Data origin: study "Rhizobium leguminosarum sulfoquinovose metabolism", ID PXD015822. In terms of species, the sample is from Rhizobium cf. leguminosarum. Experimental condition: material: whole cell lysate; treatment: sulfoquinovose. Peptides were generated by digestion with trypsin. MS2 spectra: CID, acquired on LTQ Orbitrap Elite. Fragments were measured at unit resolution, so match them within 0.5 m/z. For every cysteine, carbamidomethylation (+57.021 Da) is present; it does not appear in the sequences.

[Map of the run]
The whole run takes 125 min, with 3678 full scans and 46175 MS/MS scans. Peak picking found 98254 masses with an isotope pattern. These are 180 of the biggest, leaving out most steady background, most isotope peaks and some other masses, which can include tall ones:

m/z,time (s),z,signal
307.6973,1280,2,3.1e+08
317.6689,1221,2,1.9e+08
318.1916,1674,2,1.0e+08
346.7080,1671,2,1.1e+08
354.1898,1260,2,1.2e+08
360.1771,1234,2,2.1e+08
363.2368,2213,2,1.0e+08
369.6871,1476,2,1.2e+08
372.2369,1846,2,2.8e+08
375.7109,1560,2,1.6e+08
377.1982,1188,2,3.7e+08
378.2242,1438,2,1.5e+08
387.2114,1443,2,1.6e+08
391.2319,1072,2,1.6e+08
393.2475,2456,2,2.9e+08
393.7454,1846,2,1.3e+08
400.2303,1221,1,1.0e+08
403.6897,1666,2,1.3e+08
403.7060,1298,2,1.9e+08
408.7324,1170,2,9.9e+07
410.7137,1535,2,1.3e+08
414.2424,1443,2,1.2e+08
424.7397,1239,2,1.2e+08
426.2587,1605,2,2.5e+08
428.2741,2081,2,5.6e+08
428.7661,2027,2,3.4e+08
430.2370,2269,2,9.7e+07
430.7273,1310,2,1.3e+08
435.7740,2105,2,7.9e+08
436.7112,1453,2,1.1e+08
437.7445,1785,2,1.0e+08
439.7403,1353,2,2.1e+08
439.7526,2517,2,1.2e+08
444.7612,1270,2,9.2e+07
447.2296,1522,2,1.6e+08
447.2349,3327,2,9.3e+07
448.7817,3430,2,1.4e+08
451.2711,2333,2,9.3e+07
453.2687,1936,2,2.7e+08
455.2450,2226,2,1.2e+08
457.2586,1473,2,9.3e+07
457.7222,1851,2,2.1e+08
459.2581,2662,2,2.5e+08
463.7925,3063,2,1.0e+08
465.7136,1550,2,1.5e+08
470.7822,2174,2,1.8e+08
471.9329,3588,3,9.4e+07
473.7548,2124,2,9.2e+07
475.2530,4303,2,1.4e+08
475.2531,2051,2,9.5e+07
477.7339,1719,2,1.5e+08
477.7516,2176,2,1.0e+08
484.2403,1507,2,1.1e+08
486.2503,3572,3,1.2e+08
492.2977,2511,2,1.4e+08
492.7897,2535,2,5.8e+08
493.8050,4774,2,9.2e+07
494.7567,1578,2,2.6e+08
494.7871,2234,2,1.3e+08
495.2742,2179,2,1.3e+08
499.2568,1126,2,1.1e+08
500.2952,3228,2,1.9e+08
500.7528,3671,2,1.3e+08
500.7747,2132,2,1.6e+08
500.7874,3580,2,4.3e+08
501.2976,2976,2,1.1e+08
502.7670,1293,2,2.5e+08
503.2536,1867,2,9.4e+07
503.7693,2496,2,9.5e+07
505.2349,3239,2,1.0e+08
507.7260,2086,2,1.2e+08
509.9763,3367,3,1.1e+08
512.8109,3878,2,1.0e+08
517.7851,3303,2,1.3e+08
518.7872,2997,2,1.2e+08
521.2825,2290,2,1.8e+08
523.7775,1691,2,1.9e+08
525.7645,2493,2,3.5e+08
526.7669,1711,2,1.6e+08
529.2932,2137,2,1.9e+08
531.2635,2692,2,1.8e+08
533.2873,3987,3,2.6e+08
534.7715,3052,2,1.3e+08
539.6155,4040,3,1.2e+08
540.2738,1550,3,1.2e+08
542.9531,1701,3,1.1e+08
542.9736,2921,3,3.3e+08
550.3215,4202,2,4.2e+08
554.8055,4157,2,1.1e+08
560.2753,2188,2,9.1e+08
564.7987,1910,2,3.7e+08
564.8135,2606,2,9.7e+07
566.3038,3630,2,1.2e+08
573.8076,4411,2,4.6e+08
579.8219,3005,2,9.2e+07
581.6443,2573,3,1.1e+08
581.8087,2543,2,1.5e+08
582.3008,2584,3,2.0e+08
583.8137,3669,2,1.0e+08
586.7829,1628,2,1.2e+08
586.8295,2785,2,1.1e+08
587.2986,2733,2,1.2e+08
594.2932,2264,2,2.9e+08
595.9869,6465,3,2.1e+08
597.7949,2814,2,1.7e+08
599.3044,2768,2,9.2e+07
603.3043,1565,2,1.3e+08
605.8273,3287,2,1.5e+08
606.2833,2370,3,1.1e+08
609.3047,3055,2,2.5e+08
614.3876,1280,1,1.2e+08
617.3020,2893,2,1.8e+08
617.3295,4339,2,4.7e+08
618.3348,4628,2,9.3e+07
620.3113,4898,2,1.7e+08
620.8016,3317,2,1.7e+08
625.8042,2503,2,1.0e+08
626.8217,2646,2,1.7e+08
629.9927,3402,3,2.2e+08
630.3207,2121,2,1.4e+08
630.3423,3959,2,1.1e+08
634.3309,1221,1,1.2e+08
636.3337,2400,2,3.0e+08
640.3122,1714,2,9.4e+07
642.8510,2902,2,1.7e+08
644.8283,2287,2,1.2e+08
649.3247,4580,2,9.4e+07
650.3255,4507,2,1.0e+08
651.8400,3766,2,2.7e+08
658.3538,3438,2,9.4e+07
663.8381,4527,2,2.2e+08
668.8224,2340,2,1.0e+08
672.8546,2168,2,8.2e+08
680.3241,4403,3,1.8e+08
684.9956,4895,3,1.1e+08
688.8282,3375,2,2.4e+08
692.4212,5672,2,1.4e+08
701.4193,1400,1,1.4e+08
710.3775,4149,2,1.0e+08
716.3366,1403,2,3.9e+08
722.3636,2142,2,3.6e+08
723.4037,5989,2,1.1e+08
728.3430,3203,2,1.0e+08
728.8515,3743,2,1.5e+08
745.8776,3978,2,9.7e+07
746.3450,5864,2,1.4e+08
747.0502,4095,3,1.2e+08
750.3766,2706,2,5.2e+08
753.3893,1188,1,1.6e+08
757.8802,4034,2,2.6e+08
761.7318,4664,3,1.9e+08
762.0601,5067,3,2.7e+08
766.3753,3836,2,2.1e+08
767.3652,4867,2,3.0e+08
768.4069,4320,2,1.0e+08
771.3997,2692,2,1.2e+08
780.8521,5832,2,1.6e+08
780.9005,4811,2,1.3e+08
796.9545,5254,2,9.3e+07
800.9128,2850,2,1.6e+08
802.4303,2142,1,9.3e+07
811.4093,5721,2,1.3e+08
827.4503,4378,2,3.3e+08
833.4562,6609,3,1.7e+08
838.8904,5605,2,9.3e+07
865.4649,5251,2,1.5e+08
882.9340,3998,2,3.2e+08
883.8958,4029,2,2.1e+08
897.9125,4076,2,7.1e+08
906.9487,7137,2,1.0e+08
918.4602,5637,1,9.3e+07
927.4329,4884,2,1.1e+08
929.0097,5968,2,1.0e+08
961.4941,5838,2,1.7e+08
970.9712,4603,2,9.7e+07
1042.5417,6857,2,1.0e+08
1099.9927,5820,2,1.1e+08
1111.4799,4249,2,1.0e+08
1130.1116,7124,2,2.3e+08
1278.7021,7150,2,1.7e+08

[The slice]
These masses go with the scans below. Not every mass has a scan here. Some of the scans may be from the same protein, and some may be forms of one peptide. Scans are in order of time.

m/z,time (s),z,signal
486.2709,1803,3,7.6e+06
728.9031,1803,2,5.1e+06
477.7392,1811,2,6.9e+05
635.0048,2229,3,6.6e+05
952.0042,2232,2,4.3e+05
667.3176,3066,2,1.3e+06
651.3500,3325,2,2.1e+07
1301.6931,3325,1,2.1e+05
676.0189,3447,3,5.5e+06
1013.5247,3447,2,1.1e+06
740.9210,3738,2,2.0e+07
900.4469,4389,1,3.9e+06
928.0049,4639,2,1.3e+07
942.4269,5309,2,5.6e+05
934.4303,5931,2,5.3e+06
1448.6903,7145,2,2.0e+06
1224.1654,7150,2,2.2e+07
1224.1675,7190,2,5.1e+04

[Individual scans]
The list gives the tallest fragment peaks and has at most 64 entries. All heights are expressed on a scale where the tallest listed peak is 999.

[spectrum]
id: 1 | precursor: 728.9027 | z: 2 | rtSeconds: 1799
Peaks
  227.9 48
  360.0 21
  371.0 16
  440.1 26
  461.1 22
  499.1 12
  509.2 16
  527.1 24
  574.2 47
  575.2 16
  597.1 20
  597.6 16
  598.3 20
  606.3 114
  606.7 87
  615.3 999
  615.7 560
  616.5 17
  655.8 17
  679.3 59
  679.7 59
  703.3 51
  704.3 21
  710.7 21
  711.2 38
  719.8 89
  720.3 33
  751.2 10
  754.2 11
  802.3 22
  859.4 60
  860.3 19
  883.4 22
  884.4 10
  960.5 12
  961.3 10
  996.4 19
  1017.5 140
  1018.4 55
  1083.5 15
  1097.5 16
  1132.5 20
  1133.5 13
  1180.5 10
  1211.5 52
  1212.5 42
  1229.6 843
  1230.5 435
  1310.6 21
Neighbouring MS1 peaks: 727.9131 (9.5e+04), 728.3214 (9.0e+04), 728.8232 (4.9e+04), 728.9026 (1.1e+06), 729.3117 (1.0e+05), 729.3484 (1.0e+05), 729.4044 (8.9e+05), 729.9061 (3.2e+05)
Peptide: VKPDGTGVELTNVK (prob. 0.99)
From: a variant or close relative of Electron transfer flavoprotein subunit beta (CUJ84_Chr004322, A0A2K9Z8R2, Rhizobium leguminosarum)
Identified fragments:
- 360.0: y3
- 440.1: b4
- 461.1: y4
- 574.2: y5
- 575.2: y5 13C
- 606.3: b12^2 or y12-H2O^2
- 615.3: y12^2
- 679.3: y13^2
- 703.3: y6
- 704.3: y6 13C
- 719.8: p-H2O^2
- 802.3: y7
- 859.4: y8
- 860.3: y8 13C
- 883.4: b9
- 884.4: b9 13C
- 996.4: b10
- 1017.5: y10
- 1018.4: y10 13C
- 1097.5: b11
- 1132.5: y11
- 1133.5: y11 13C
- 1229.6: y12
- 1230.5: y12 13C
- 1310.6: b13

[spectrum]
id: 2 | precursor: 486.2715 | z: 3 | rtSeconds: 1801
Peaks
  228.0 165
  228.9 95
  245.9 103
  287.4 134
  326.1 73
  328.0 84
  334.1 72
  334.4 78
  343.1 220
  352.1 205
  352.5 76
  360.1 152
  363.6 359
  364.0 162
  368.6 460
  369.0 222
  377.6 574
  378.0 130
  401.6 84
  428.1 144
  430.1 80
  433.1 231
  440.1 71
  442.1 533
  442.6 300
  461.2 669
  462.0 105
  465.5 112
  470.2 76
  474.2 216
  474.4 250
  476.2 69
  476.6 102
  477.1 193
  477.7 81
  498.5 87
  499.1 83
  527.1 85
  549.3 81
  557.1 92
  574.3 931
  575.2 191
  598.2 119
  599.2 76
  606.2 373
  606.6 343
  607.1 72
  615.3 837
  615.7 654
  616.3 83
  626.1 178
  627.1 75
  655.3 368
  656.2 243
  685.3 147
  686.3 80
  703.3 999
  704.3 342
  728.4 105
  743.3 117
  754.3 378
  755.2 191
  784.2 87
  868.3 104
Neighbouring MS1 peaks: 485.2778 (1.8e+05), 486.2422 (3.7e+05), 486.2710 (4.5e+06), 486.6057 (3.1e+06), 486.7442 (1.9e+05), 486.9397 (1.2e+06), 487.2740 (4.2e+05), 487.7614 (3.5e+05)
Same neutral mass as scan 1, at another charge and at about the same time. Shared peaks include scan 1's b4, y3, y4, y5, y6 and y12^2.
Peptide: VKPDGTGVELTNVK (prob. 0.99)
From: a variant or close relative of Electron transfer flavoprotein subunit beta (CUJ84_Chr004322, A0A2K9Z8R2, Rhizobium leguminosarum)
Identified fragments:
- 328.0: b7^2
- 343.1: y3-NH3
- 352.1: y6^2
- 360.1: y3
- 377.6: b8^2
- 401.6: y7^2
- 430.1: y8^2
- 440.1: b4
- 442.1: b9^2
- 461.2: y4
- 462.0: y4 13C
- 549.3: b11^2
- 574.3: y5
- 575.2: y5 13C
- 598.2: b6
- 606.2: b12^2
- 615.3: y12^2
- 655.3: b7
- 685.3: y6-H2O
- 703.3: y6
- 704.3: y6 13C
- 754.3: b8
- 755.2: b8 13C

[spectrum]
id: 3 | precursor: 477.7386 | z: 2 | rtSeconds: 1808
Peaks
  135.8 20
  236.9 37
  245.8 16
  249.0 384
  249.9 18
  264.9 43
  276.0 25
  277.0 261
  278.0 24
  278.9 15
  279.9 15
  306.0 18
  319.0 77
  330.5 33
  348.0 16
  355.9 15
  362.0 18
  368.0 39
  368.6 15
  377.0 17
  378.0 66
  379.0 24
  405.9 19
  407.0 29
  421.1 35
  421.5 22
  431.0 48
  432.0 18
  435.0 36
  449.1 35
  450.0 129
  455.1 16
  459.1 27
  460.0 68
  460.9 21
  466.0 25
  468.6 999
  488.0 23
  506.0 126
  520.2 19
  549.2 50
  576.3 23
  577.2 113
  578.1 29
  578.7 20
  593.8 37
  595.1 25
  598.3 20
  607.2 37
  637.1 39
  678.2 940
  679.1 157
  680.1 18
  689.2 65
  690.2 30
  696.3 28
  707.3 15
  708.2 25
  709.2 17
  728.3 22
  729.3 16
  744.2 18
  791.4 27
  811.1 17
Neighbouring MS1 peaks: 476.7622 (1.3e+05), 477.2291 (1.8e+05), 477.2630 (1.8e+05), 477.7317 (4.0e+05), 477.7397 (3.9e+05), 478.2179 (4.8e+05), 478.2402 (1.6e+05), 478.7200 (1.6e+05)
Peptide: YLTAAEMR (prob. 0.99)
From: Clp protease family protein (GUK36_29910, A0A444IH47, Rhizobium leguminosarum)
Identified fragments:
- 249.0: a2
- 277.0: b2
- 378.0: b3
- 379.0: b3 13C
- 421.1: a4
- 431.0: b4-H2O
- 432.0: b4-H2O 13C
- 435.0: y3
- 449.1: b4
- 468.6: p-H2O^2
- 488.0: y4-H2O
- 506.0: y4
- 520.2: b5
- 577.2: y5
- 578.1: y5 13C
- 678.2: y6
- 679.1: y6 13C
- 791.4: y7

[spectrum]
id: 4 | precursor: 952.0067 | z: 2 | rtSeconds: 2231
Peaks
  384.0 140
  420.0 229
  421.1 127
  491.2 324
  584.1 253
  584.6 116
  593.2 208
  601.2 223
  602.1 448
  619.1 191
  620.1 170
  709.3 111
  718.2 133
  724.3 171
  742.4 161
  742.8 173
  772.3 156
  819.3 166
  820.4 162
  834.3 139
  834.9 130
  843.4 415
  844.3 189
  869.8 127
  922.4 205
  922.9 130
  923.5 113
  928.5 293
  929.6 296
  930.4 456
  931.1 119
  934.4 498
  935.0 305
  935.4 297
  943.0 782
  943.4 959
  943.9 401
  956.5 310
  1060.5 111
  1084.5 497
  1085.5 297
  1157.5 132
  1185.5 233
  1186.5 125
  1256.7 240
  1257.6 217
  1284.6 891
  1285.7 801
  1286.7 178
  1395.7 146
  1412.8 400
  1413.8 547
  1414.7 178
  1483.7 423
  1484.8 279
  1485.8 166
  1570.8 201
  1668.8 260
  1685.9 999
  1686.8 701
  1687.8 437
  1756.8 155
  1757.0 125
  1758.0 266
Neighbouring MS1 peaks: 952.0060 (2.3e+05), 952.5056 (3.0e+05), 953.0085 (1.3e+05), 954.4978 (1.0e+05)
Peptide: RPIYAGNAIQTVQASDAK (prob. 0.99)
From: Electron transfer flavoprotein subunit beta (CUJ84_Chr004322, A0A2K9Z8R2, Rhizobium leguminosarum)
Identified fragments:
- 420.0: y4
- 491.2: y5
- 601.2: b5 or y6-H2O
- 619.1: y6
- 718.2: y7
- 742.4: b14^2
- 772.3: b7
- 819.3: y8
- 843.4: b8
- 844.3: b8 13C
- 928.5: a9
- 930.4: y9-NH3
- 943.4: p-H2O^2
- 956.5: b9
- 1060.5: y10
- 1084.5: b10
- 1085.5: b10 13C
- 1157.5: a11
- 1185.5: b11
- 1186.5: b11 13C
- 1284.6: b12
- 1285.7: b12 13C
- 1395.7: b13-NH3
- 1412.8: b13
- 1483.7: b14
- 1484.8: b14 13C
- 1570.8: b15
- 1668.8: b16-NH3
- 1685.9: b16
- 1686.8: b16 13C
- 1756.8: b17

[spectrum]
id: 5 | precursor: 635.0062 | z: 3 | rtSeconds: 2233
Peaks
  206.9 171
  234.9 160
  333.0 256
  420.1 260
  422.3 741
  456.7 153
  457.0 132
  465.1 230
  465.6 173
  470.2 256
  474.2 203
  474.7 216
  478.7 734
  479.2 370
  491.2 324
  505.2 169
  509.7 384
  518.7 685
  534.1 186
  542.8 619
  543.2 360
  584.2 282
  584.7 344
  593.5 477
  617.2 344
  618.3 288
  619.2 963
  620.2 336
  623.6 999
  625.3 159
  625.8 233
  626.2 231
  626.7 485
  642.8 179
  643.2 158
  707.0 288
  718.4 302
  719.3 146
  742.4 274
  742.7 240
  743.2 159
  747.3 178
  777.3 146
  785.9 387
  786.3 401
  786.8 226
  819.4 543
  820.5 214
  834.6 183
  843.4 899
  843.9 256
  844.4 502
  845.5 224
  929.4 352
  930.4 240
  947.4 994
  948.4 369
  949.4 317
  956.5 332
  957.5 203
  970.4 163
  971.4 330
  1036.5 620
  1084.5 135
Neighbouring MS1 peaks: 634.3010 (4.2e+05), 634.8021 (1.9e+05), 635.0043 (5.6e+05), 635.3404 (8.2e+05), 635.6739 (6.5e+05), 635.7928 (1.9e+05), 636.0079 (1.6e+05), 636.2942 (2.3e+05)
The same neutral mass as scan 4, at another charge and at about the same time. Recurring here: scan 4's b9, b10, b14^2, y4, y5, y6, y7 and y8.
Peptide: RPIYAGNAIQTVQASDAK (prob. 0.99)
From: Electron transfer flavoprotein subunit beta (CUJ84_Chr004322, A0A2K9Z8R2, Rhizobium leguminosarum)
Identified fragments:
- 333.0: y3
- 420.1: y4
- 422.3: b8^2
- 470.2: b9-NH3^2 or b9-H2O^2
- 474.7: y9^2
- 478.7: b9^2
- 491.2: y5
- 542.8: b10^2
- 584.2: b11-H2O^2 or b5-NH3
- 593.5: b11^2
- 619.2: y6
- 620.2: y6 13C
- 623.6: y12^2
- 642.8: b12^2 or y13-H2O^2
- 707.0: b13^2
- 718.4: y7
- 719.3: y7 13C
- 742.4: b14^2
- 777.3: b15-NH3^2 or b15-H2O^2
- 786.3: b15^2
- 819.4: y8
- 820.5: y8 13C
- 843.9: b16^2
- 947.4: y9
- 948.4: y9 13C
- 956.5: b9
- 957.5: b9 13C
- 1084.5: b10

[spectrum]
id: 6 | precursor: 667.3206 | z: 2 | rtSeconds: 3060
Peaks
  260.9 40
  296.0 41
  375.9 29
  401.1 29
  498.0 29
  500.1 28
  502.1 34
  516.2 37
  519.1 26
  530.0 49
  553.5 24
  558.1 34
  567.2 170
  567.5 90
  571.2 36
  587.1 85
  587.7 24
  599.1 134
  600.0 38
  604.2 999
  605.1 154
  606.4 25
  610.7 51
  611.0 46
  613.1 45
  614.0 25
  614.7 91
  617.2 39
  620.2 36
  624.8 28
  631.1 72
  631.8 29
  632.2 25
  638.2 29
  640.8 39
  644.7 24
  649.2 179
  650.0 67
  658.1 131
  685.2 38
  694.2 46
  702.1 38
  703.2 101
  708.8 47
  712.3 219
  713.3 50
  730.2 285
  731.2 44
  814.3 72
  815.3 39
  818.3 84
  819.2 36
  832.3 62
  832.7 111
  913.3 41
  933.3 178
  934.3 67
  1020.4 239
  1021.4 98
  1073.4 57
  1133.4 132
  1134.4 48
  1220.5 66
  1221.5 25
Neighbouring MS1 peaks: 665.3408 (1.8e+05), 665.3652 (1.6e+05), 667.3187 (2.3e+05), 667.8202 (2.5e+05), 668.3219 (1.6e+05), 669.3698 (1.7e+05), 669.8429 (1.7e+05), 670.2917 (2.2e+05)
Peptide: ISLSDDVPMDNK (prob. 0.99)
From: Clp protease family protein (GUK36_29910, A0A444IH47, Rhizobium leguminosarum)
Identified fragments:
- 260.9: y2
- 296.0: b3-H2O
- 401.1: b4
- 516.2: b5
- 567.2: y10^2
- 587.1: y5-NH3
- 604.2: y5
- 605.1: y5 13C
- 610.7: y11^2
- 613.1: b6-H2O
- 631.1: b6
- 658.1: p-H2O^2
- 685.2: y6-H2O
- 703.2: y6
- 712.3: b7-H2O
- 713.3: b7-H2O 13C
- 730.2: b7
- 731.2: b7 13C
- 818.3: y7
- 819.2: y7 13C
- 933.3: y8
- 934.3: y8 13C
- 1020.4: y9
- 1021.4: y9 13C
- 1073.4: b10
- 1133.4: y10
- 1134.4: y10 13C
- 1220.5: y11
- 1221.5: y11 13C

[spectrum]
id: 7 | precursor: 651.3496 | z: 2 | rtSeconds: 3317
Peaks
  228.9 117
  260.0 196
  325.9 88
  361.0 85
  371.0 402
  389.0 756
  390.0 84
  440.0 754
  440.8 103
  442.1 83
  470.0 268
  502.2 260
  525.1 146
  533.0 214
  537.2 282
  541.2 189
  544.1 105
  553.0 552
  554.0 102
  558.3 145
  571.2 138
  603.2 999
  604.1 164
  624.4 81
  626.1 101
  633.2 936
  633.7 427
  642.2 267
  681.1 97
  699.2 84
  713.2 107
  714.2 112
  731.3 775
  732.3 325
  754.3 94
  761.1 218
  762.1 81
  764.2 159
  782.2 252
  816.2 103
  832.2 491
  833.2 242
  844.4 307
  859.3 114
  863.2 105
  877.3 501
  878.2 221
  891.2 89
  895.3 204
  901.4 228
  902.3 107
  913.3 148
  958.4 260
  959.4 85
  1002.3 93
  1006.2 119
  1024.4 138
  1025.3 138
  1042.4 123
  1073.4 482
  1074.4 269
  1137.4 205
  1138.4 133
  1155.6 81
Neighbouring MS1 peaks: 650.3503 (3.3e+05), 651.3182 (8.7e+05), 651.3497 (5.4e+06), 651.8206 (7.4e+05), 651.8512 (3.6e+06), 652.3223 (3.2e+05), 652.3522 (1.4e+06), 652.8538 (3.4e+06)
Peptide: EVDGGLQTIEIK (prob. 0.99)
From: Electron transfer flavoprotein subunit beta (CUJ84_Chr004322, A0A2K9Z8R2, Rhizobium leguminosarum)
Identified fragments:
- 228.9: b2
- 260.0: y2
- 325.9: b3-H2O
- 389.0: y3
- 390.0: y3 13C
- 440.0: b5-H2O
- 440.8: b5-H2O 13C
- 502.2: y4
- 537.2: y10^2
- 553.0: b6-H2O
- 554.0: b6-H2O 13C
- 571.2: b6
- 603.2: y5
- 604.1: y5 13C
- 642.2: p-H2O^2
- 681.1: b7-H2O
- 699.2: b7
- 731.3: y6
- 732.3: y6 13C
- 782.2: b8-H2O
- 844.4: y7
- 895.3: b9-H2O
- 901.4: y8
- 902.3: y8 13C
- 913.3: b9
- 958.4: y9
- 959.4: y9 13C
- 1024.4: b10-H2O
- 1042.4: b10
- 1073.4: y10
- 1074.4: y10 13C
- 1137.4: b11-H2O
- 1138.4: b11-H2O 13C

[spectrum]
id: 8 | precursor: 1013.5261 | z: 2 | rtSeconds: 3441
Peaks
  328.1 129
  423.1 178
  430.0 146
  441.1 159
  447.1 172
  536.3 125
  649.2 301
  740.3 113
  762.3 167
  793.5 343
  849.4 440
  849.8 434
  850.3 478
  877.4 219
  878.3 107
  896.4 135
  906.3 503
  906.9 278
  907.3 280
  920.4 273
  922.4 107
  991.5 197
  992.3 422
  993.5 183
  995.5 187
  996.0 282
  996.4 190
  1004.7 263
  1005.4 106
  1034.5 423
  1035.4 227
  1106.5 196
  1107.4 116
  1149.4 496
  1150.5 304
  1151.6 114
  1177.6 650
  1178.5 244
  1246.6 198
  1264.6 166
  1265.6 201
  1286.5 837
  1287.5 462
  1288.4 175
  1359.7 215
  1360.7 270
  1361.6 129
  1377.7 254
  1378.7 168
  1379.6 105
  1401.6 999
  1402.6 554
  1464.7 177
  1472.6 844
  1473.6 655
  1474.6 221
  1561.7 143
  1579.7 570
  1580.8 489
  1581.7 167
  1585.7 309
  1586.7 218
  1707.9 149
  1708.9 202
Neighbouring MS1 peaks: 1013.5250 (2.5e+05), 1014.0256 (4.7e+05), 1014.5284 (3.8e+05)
Peptide: TILLLADHDNASLSDQTAK (prob. 0.99)
From: Electron transfer flavoprotein subunit beta (CUJ84_Chr004322, A0A2K9Z8R2, Rhizobium leguminosarum)
Identified fragments:
- 328.1: b3
- 423.1: b4-H2O
- 441.1: b4
- 447.1: y4
- 536.3: b5-H2O
- 649.2: y6
- 740.3: b7
- 762.3: y7
- 793.5: y15^2
- 849.4: y8
- 850.3: y16^2
- 877.4: b8
- 878.3: b8 13C
- 906.3: y17^2
- 920.4: y9
- 1004.7: p-H2O^2
- 1034.5: y10
- 1035.4: y10 13C
- 1106.5: b10
- 1107.4: b10 13C
- 1149.4: y11
- 1150.5: y11 13C
- 1177.6: b11
- 1178.5: b11 13C
- 1246.6: b12-H2O
- 1264.6: b12
- 1286.5: y12
- 1287.5: y12 13C
- 1359.7: b13-H2O
- 1360.7: b13-NH3
- 1361.6: b13-NH3 13C
- 1377.7: b13
- 1378.7: b13 13C
- 1401.6: y13
- 1402.6: y13 13C
- 1464.7: b14
- 1472.6: y14
- 1473.6: y14 13C
- 1561.7: b15-H2O
- 1579.7: b15
- 1580.8: b15 13C
- 1585.7: y15
- 1586.7: y15 13C
- 1707.9: b16

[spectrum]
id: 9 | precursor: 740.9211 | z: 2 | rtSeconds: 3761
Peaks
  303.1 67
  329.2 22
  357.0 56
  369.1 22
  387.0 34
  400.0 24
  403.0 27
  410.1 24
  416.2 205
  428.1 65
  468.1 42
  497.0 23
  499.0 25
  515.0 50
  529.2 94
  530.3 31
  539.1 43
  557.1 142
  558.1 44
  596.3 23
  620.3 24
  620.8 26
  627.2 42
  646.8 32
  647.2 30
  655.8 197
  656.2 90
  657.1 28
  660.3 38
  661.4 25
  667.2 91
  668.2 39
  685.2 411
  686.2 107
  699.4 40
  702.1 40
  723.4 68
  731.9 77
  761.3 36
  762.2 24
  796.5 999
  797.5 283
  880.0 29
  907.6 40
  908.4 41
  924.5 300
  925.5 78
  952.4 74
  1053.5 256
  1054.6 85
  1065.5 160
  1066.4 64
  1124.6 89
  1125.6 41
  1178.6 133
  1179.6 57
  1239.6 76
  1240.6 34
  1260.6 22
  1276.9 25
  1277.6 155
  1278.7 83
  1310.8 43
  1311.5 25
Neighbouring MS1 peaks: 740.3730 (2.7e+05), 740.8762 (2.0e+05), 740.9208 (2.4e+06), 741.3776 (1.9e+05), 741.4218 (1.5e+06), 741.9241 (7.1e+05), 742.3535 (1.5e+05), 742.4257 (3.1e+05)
Peptide: GIADAEQPGLIIVGK (prob. 0.65); AVADAEQPGLIIVGK (prob. 0.25)
Identified fragments (best match):
- 303.1: y3
- 329.2: a4
- 357.0: b4
- 410.1: b5-H2O
- 416.2: y4
- 428.1: b5
- 529.2: a6 or y5
- 539.1: b6-H2O
- 557.1: b6
- 558.1: b6 13C
- 620.3: y12^2
- 655.8: y13^2
- 667.2: b7-H2O
- 685.2: b7
- 686.2: b7 13C
- 699.4: y7
- 731.9: p-H2O^2
- 796.5: y8
- 797.5: y8 13C
- 924.5: y9
- 925.5: y9 13C
- 952.4: b10
- 1053.5: y10
- 1054.6: y10 13C
- 1065.5: b11
- 1066.4: b11 13C
- 1124.6: y11
- 1125.6: y11 13C
- 1178.6: b12
- 1179.6: b12 13C
- 1239.6: y12
- 1240.6: y12 13C
- 1260.6: b13-NH3
- 1277.6: b13
- 1278.7: b13 13C
- 1310.8: y13

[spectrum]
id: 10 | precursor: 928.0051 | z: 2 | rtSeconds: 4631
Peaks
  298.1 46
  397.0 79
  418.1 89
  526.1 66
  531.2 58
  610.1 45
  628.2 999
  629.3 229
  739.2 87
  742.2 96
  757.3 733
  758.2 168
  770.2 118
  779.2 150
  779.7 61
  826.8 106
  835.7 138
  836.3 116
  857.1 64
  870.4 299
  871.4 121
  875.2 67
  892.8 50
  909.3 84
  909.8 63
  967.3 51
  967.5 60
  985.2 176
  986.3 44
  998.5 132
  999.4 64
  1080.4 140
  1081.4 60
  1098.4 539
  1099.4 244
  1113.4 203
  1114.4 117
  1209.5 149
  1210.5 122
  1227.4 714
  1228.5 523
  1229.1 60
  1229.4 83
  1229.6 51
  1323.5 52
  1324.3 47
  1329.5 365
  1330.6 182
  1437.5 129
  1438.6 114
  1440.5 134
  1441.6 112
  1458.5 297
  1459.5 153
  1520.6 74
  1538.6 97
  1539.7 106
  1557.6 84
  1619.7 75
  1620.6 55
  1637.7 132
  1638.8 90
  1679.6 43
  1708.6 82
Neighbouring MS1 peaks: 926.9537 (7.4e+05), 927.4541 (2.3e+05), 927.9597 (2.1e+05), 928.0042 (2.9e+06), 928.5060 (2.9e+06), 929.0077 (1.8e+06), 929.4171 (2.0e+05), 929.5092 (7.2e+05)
Peptide: AILVETDDQIEPLTVAK (prob. 0.99)
From: Electron transfer flavoprotein subunit beta (CUJ84_Chr004322, A0A2K9Z8R2, Rhizobium leguminosarum)
Identified fragments:
- 298.1: b3
- 397.0: b4
- 418.1: y4
- 526.1: b5
- 531.2: y5
- 628.2: y6
- 629.3: y6 13C
- 739.2: y7-H2O
- 742.2: b7
- 757.3: y7
- 758.2: y7 13C
- 770.2: y14-H2O^2
- 779.2: y14^2
- 826.8: y15-H2O^2
- 835.7: y15^2
- 857.1: b8
- 870.4: y8
- 871.4: y8 13C
- 967.3: b9-H2O
- 985.2: b9
- 986.3: b9 13C
- 998.5: y9
- 999.4: y9 13C
- 1080.4: b10-H2O
- 1098.4: b10
- 1099.4: b10 13C
- 1113.4: y10
- 1114.4: y10 13C
- 1209.5: b11-H2O
- 1227.4: b11
- 1228.5: y11
- 1329.5: y12
- 1330.6: y12 13C
- 1437.5: b13
- 1438.6: b13 13C
- 1440.5: y13-H2O
- 1441.6: y13-H2O 13C
- 1458.5: y13
- 1459.5: y13 13C
- 1520.6: b14-H2O
- 1538.6: b14
- 1539.7: y14-H2O
- 1557.6: y14
- 1619.7: b15-H2O
- 1637.7: b15
- 1638.8: b15 13C
- 1708.6: b16

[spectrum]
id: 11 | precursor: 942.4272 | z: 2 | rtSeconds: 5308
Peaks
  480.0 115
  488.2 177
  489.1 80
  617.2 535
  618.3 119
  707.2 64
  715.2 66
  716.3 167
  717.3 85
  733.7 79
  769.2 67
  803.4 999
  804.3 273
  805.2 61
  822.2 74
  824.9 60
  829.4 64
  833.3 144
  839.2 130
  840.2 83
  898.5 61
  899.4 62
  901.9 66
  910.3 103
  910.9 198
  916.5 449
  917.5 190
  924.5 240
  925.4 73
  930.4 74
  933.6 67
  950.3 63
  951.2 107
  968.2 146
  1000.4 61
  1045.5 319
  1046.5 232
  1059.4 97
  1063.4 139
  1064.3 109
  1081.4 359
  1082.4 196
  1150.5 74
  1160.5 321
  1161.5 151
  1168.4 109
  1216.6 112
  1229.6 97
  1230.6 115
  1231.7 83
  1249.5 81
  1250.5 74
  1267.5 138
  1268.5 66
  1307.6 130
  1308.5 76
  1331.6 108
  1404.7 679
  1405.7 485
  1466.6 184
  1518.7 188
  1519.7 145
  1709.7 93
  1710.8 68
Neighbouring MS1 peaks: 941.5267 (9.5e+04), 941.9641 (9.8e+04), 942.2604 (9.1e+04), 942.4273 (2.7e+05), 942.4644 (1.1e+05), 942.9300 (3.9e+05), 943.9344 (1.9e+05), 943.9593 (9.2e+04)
Peptide: MSM[Oxidation]NPFDEISVEEALR (prob. 0.95)
From: Electron transfer flavoprotein subunit beta (CUJ84_Chr004322, A0A2K9Z8R2, Rhizobium leguminosarum)
Identified fragments:
- 480.0: b4
- 488.2: y4
- 617.2: y5
- 618.3: y5 13C
- 707.2: b6-NH3
- 716.3: y6
- 717.3: y6 13C
- 803.4: y7
- 804.3: y7 13C
- 822.2: b7-NH3
- 833.3: y14^2
- 839.2: b7
- 840.2: b7 13C
- 898.5: y8-H2O
- 899.4: y8-NH3
- 916.5: y8
- 917.5: y8 13C
- 933.6: p-H2O^2
- 950.3: b8-H2O
- 951.2: b8-NH3
- 968.2: b8
- 1045.5: y9
- 1046.5: y9 13C
- 1063.4: b9-H2O
- 1081.4: b9
- 1082.4: b9 13C
- 1150.5: b10-H2O
- 1160.5: y10
- 1161.5: y10 13C
- 1168.4: b10
- 1249.5: b11-H2O
- 1267.5: b11
- 1268.5: b11 13C
- 1307.6: y11
- 1308.5: y11 13C
- 1404.7: y12
- 1405.7: y12 13C
- 1518.7: y13
- 1519.7: y13 13C
- 1709.7: b15
- 1710.8: b15 13C

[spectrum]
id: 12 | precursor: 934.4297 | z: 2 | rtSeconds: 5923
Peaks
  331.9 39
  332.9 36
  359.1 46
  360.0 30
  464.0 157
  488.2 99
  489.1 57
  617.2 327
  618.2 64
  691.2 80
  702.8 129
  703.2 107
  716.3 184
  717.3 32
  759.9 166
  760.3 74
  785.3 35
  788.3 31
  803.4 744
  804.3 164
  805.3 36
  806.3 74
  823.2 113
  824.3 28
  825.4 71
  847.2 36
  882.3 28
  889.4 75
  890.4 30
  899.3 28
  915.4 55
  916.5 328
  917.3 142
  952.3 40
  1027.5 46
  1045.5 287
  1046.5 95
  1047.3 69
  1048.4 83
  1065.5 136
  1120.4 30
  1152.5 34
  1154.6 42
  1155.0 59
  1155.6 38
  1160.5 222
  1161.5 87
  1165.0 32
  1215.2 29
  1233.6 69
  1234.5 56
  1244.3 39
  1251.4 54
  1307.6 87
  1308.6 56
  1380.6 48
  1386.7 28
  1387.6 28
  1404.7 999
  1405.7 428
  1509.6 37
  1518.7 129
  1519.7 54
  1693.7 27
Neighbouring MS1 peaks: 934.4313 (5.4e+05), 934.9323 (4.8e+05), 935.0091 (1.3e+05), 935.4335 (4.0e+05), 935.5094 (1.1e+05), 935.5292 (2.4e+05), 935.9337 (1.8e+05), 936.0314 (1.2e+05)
Compared with scan 11, this peptide measures about 15.99 Da lighter. Recurring here: that scan's y6, y7, y8, y9, y10, y11, y12 and y13. Shifted by that mass: scan 11's b4 to 464.0, b7 to 823.2, b8 to 952.3, b9 to 1065.5, b10 to 1152.5.
Peptide: MSMNPFDEISVEEALR (prob. 0.99)
From: Electron transfer flavoprotein subunit beta (CUJ84_Chr004322, A0A2K9Z8R2, Rhizobium leguminosarum)
Identified fragments:
- 331.9: b3-H2O
- 359.1: y3
- 464.0: b4
- 488.2: y4
- 617.2: y5
- 618.2: y5 13C
- 691.2: b6-NH3
- 702.8: y12^2
- 716.3: y6
- 717.3: y6 13C
- 759.9: y13^2
- 785.3: y7-H2O
- 803.4: y7
- 804.3: y7 13C
- 806.3: b7-NH3
- 823.2: b7
- 824.3: b7 13C
- 825.4: y14^2
- 916.5: y8
- 917.3: y8 13C
- 952.3: b8
- 1027.5: y9-H2O
- 1045.5: y9
- 1046.5: y9 13C
- 1048.4: b9-NH3
- 1065.5: b9
- 1152.5: b10
- 1160.5: y10
- 1161.5: y10 13C
- 1233.6: b11-H2O
- 1251.4: b11
- 1307.6: y11
- 1308.6: y11 13C
- 1380.6: b12
- 1386.7: y12-H2O
- 1387.6: y12-NH3
- 1404.7: y12
- 1405.7: y12 13C
- 1509.6: b13
- 1518.7: y13
- 1519.7: y13 13C
- 1693.7: b15

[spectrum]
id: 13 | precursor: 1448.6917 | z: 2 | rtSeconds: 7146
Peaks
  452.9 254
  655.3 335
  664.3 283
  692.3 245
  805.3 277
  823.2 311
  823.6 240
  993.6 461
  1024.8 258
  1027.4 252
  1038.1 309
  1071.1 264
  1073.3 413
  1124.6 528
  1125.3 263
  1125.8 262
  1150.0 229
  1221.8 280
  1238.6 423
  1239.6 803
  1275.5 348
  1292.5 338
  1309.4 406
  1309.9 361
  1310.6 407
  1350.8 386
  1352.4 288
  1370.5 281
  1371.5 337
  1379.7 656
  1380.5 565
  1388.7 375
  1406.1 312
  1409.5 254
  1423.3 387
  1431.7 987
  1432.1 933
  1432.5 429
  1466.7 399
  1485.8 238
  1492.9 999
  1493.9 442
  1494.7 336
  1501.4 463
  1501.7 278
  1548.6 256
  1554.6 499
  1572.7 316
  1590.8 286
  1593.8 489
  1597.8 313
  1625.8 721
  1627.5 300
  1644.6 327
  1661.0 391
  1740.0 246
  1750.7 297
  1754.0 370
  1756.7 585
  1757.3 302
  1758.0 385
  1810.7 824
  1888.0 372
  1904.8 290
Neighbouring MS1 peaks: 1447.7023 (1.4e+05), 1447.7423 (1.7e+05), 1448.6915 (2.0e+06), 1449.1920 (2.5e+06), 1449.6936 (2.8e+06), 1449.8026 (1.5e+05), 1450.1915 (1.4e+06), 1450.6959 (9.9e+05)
Peptide: QAIDDDSNQTGQMLAALMGIAQATFASK (prob. 0.60)
From: a variant or close relative of Electron transfer flavoprotein subunit beta (CUJ84_Chr004322, A0A2K9Z8R2, Rhizobium leguminosarum), if the peptide is right
Identified fragments:
- 823.6: y8
- 993.6: y10
- 1124.6: y11
- 1379.7: y14
- 1492.9: y15
- 1493.9: y15 13C

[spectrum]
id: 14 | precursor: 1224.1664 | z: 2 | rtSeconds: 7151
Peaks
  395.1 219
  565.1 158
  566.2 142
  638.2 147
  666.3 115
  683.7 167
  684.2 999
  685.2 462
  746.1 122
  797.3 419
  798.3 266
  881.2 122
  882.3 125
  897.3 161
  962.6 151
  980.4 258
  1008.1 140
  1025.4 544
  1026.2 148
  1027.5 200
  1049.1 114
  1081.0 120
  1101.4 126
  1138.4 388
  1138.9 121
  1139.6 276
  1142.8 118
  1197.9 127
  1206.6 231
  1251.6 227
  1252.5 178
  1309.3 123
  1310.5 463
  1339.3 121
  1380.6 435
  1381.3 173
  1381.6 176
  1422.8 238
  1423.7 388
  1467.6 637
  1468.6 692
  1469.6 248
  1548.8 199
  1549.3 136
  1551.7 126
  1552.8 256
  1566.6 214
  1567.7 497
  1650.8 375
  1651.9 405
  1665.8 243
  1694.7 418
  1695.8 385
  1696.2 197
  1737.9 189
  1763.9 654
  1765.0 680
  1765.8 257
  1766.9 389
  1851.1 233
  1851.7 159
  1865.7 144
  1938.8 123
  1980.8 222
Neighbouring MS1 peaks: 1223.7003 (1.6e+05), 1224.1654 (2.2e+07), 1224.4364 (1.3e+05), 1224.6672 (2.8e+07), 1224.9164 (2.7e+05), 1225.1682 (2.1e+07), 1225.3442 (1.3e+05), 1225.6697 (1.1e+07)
Peptide: VAALLDVAQVSEIIEVISSDTFK (prob. 0.99)
From: Electron transfer flavoprotein subunit beta (CUJ84_Chr004322, A0A2K9Z8R2, Rhizobium leguminosarum)
Identified fragments:
- 395.1: y3
- 565.1: b6-H2O
- 666.3: y6-H2O
- 684.2: y6
- 685.2: y6 13C
- 797.3: y7
- 798.3: y7 13C
- 980.4: b10
- 1025.4: y9
- 1026.2: y9 13C
- 1138.4: y10
- 1251.6: y11
- 1252.5: y11 13C
- 1380.6: y12
- 1422.8: b14
- 1467.6: y13
- 1468.6: y13 13C
- 1551.7: b15
- 1566.6: y14
- 1650.8: b16
- 1651.9: b16 13C
- 1694.7: y15
- 1695.8: y15 13C
- 1763.9: b17
- 1765.0: b17 13C
- 1765.8: y16

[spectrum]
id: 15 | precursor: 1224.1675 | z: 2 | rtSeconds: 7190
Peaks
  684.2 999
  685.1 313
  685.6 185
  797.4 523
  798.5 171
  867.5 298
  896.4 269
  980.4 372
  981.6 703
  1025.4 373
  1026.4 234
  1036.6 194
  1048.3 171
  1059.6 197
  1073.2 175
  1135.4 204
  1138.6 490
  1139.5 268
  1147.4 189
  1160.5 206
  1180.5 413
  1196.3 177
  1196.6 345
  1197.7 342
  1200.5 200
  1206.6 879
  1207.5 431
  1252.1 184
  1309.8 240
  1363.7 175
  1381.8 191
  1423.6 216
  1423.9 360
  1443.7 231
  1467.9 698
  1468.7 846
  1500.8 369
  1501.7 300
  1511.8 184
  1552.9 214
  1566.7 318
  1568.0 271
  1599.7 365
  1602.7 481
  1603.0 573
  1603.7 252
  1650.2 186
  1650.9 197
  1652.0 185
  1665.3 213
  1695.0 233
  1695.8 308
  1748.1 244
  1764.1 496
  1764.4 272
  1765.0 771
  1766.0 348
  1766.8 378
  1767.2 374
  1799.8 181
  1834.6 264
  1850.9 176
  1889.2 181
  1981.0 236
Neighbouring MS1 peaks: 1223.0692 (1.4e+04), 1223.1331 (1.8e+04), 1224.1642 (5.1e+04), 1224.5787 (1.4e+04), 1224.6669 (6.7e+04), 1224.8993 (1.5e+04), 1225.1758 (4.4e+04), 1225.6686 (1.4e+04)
Same precursor as scan 14. The peaks in common include that scan's b17, y6, y7, y9, y10, y13, y14 and y15.
Peptide: VAALLDVAQVSEIIEVISSDTFK (prob. 0.99)
From: Electron transfer flavoprotein subunit beta (CUJ84_Chr004322, A0A2K9Z8R2, Rhizobium leguminosarum)
Identified fragments:
- 684.2: y6
- 685.1: y6 13C
- 797.4: y7
- 798.5: y7 13C
- 896.4: y8
- 980.4: b10
- 1025.4: y9
- 1026.4: y9 13C
- 1138.6: y10
- 1139.5: y10 13C
- 1196.6: b12
- 1309.8: b13
- 1363.7: y12-NH3
- 1467.9: y13
- 1566.7: y14
- 1650.9: b16
- 1652.0: b16 13C
- 1695.0: y15
- 1764.1: b17
- 1850.9: b18

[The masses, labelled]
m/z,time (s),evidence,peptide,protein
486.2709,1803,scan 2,VKPDGTGVELTNVK,a variant or close relative of Electron transfer flavoprotein subunit beta (A0A2K9Z8R2)
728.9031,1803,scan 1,VKPDGTGVELTNVK,a variant or close relative of Electron transfer flavoprotein subunit beta (A0A2K9Z8R2)
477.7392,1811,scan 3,YLTAAEMR,Clp protease family protein (A0A444IH47)
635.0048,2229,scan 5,RPIYAGNAIQTVQASDAK,Electron transfer flavoprotein subunit beta (A0A2K9Z8R2)
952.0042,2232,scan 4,RPIYAGNAIQTVQASDAK,Electron transfer flavoprotein subunit beta (A0A2K9Z8R2)
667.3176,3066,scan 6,ISLSDDVPMDNK,Clp protease family protein (A0A444IH47)
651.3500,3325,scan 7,EVDGGLQTIEIK,Electron transfer flavoprotein subunit beta (A0A2K9Z8R2)
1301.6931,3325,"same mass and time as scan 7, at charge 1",EVDGGLQTIEIK,Electron transfer flavoprotein subunit beta (A0A2K9Z8R2)
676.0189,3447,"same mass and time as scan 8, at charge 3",TILLLADHDNASLSDQTAK,Electron transfer flavoprotein subunit beta (A0A2K9Z8R2)
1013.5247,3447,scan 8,TILLLADHDNASLSDQTAK,Electron transfer flavoprotein subunit beta (A0A2K9Z8R2)
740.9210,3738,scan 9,GIADAEQPGLIIVGK (uncertain),-
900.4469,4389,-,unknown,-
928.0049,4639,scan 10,AILVETDDQIEPLTVAK,Electron transfer flavoprotein subunit beta (A0A2K9Z8R2)
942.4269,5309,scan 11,MSM[Oxidation]NPFDEISVEEALR,Electron transfer flavoprotein subunit beta (A0A2K9Z8R2)
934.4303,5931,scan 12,MSMNPFDEISVEEALR,Electron transfer flavoprotein subunit beta (A0A2K9Z8R2)
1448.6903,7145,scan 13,QAIDDDSNQTGQMLAALMGIAQATFASK (uncertain),"a variant or close relative of Electron transfer flavoprotein subunit beta (A0A2K9Z8R2), if the peptide is right"
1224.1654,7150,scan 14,VAALLDVAQVSEIIEVISSDTFK,Electron transfer flavoprotein subunit beta (A0A2K9Z8R2)
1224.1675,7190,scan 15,VAALLDVAQVSEIIEVISSDTFK,Electron transfer flavoprotein subunit beta (A0A2K9Z8R2)

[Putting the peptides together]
- Scans 1, 2, 4, 5, 7, 8, 10, 11, 12, 14 and 15: 7 peptides of Electron transfer flavoprotein subunit beta (CUJ84_Chr004322, A0A2K9Z8R2, Rhizobium leguminosarum) or of its close relatives. Scan 13 may belong here too.
- Scans 3 and 6: 2 peptides of Clp protease family protein (GUK36_29910, A0A444IH47, Rhizobium leguminosarum). These scans cover residues 132-143 and 183-190 of its 443 residues.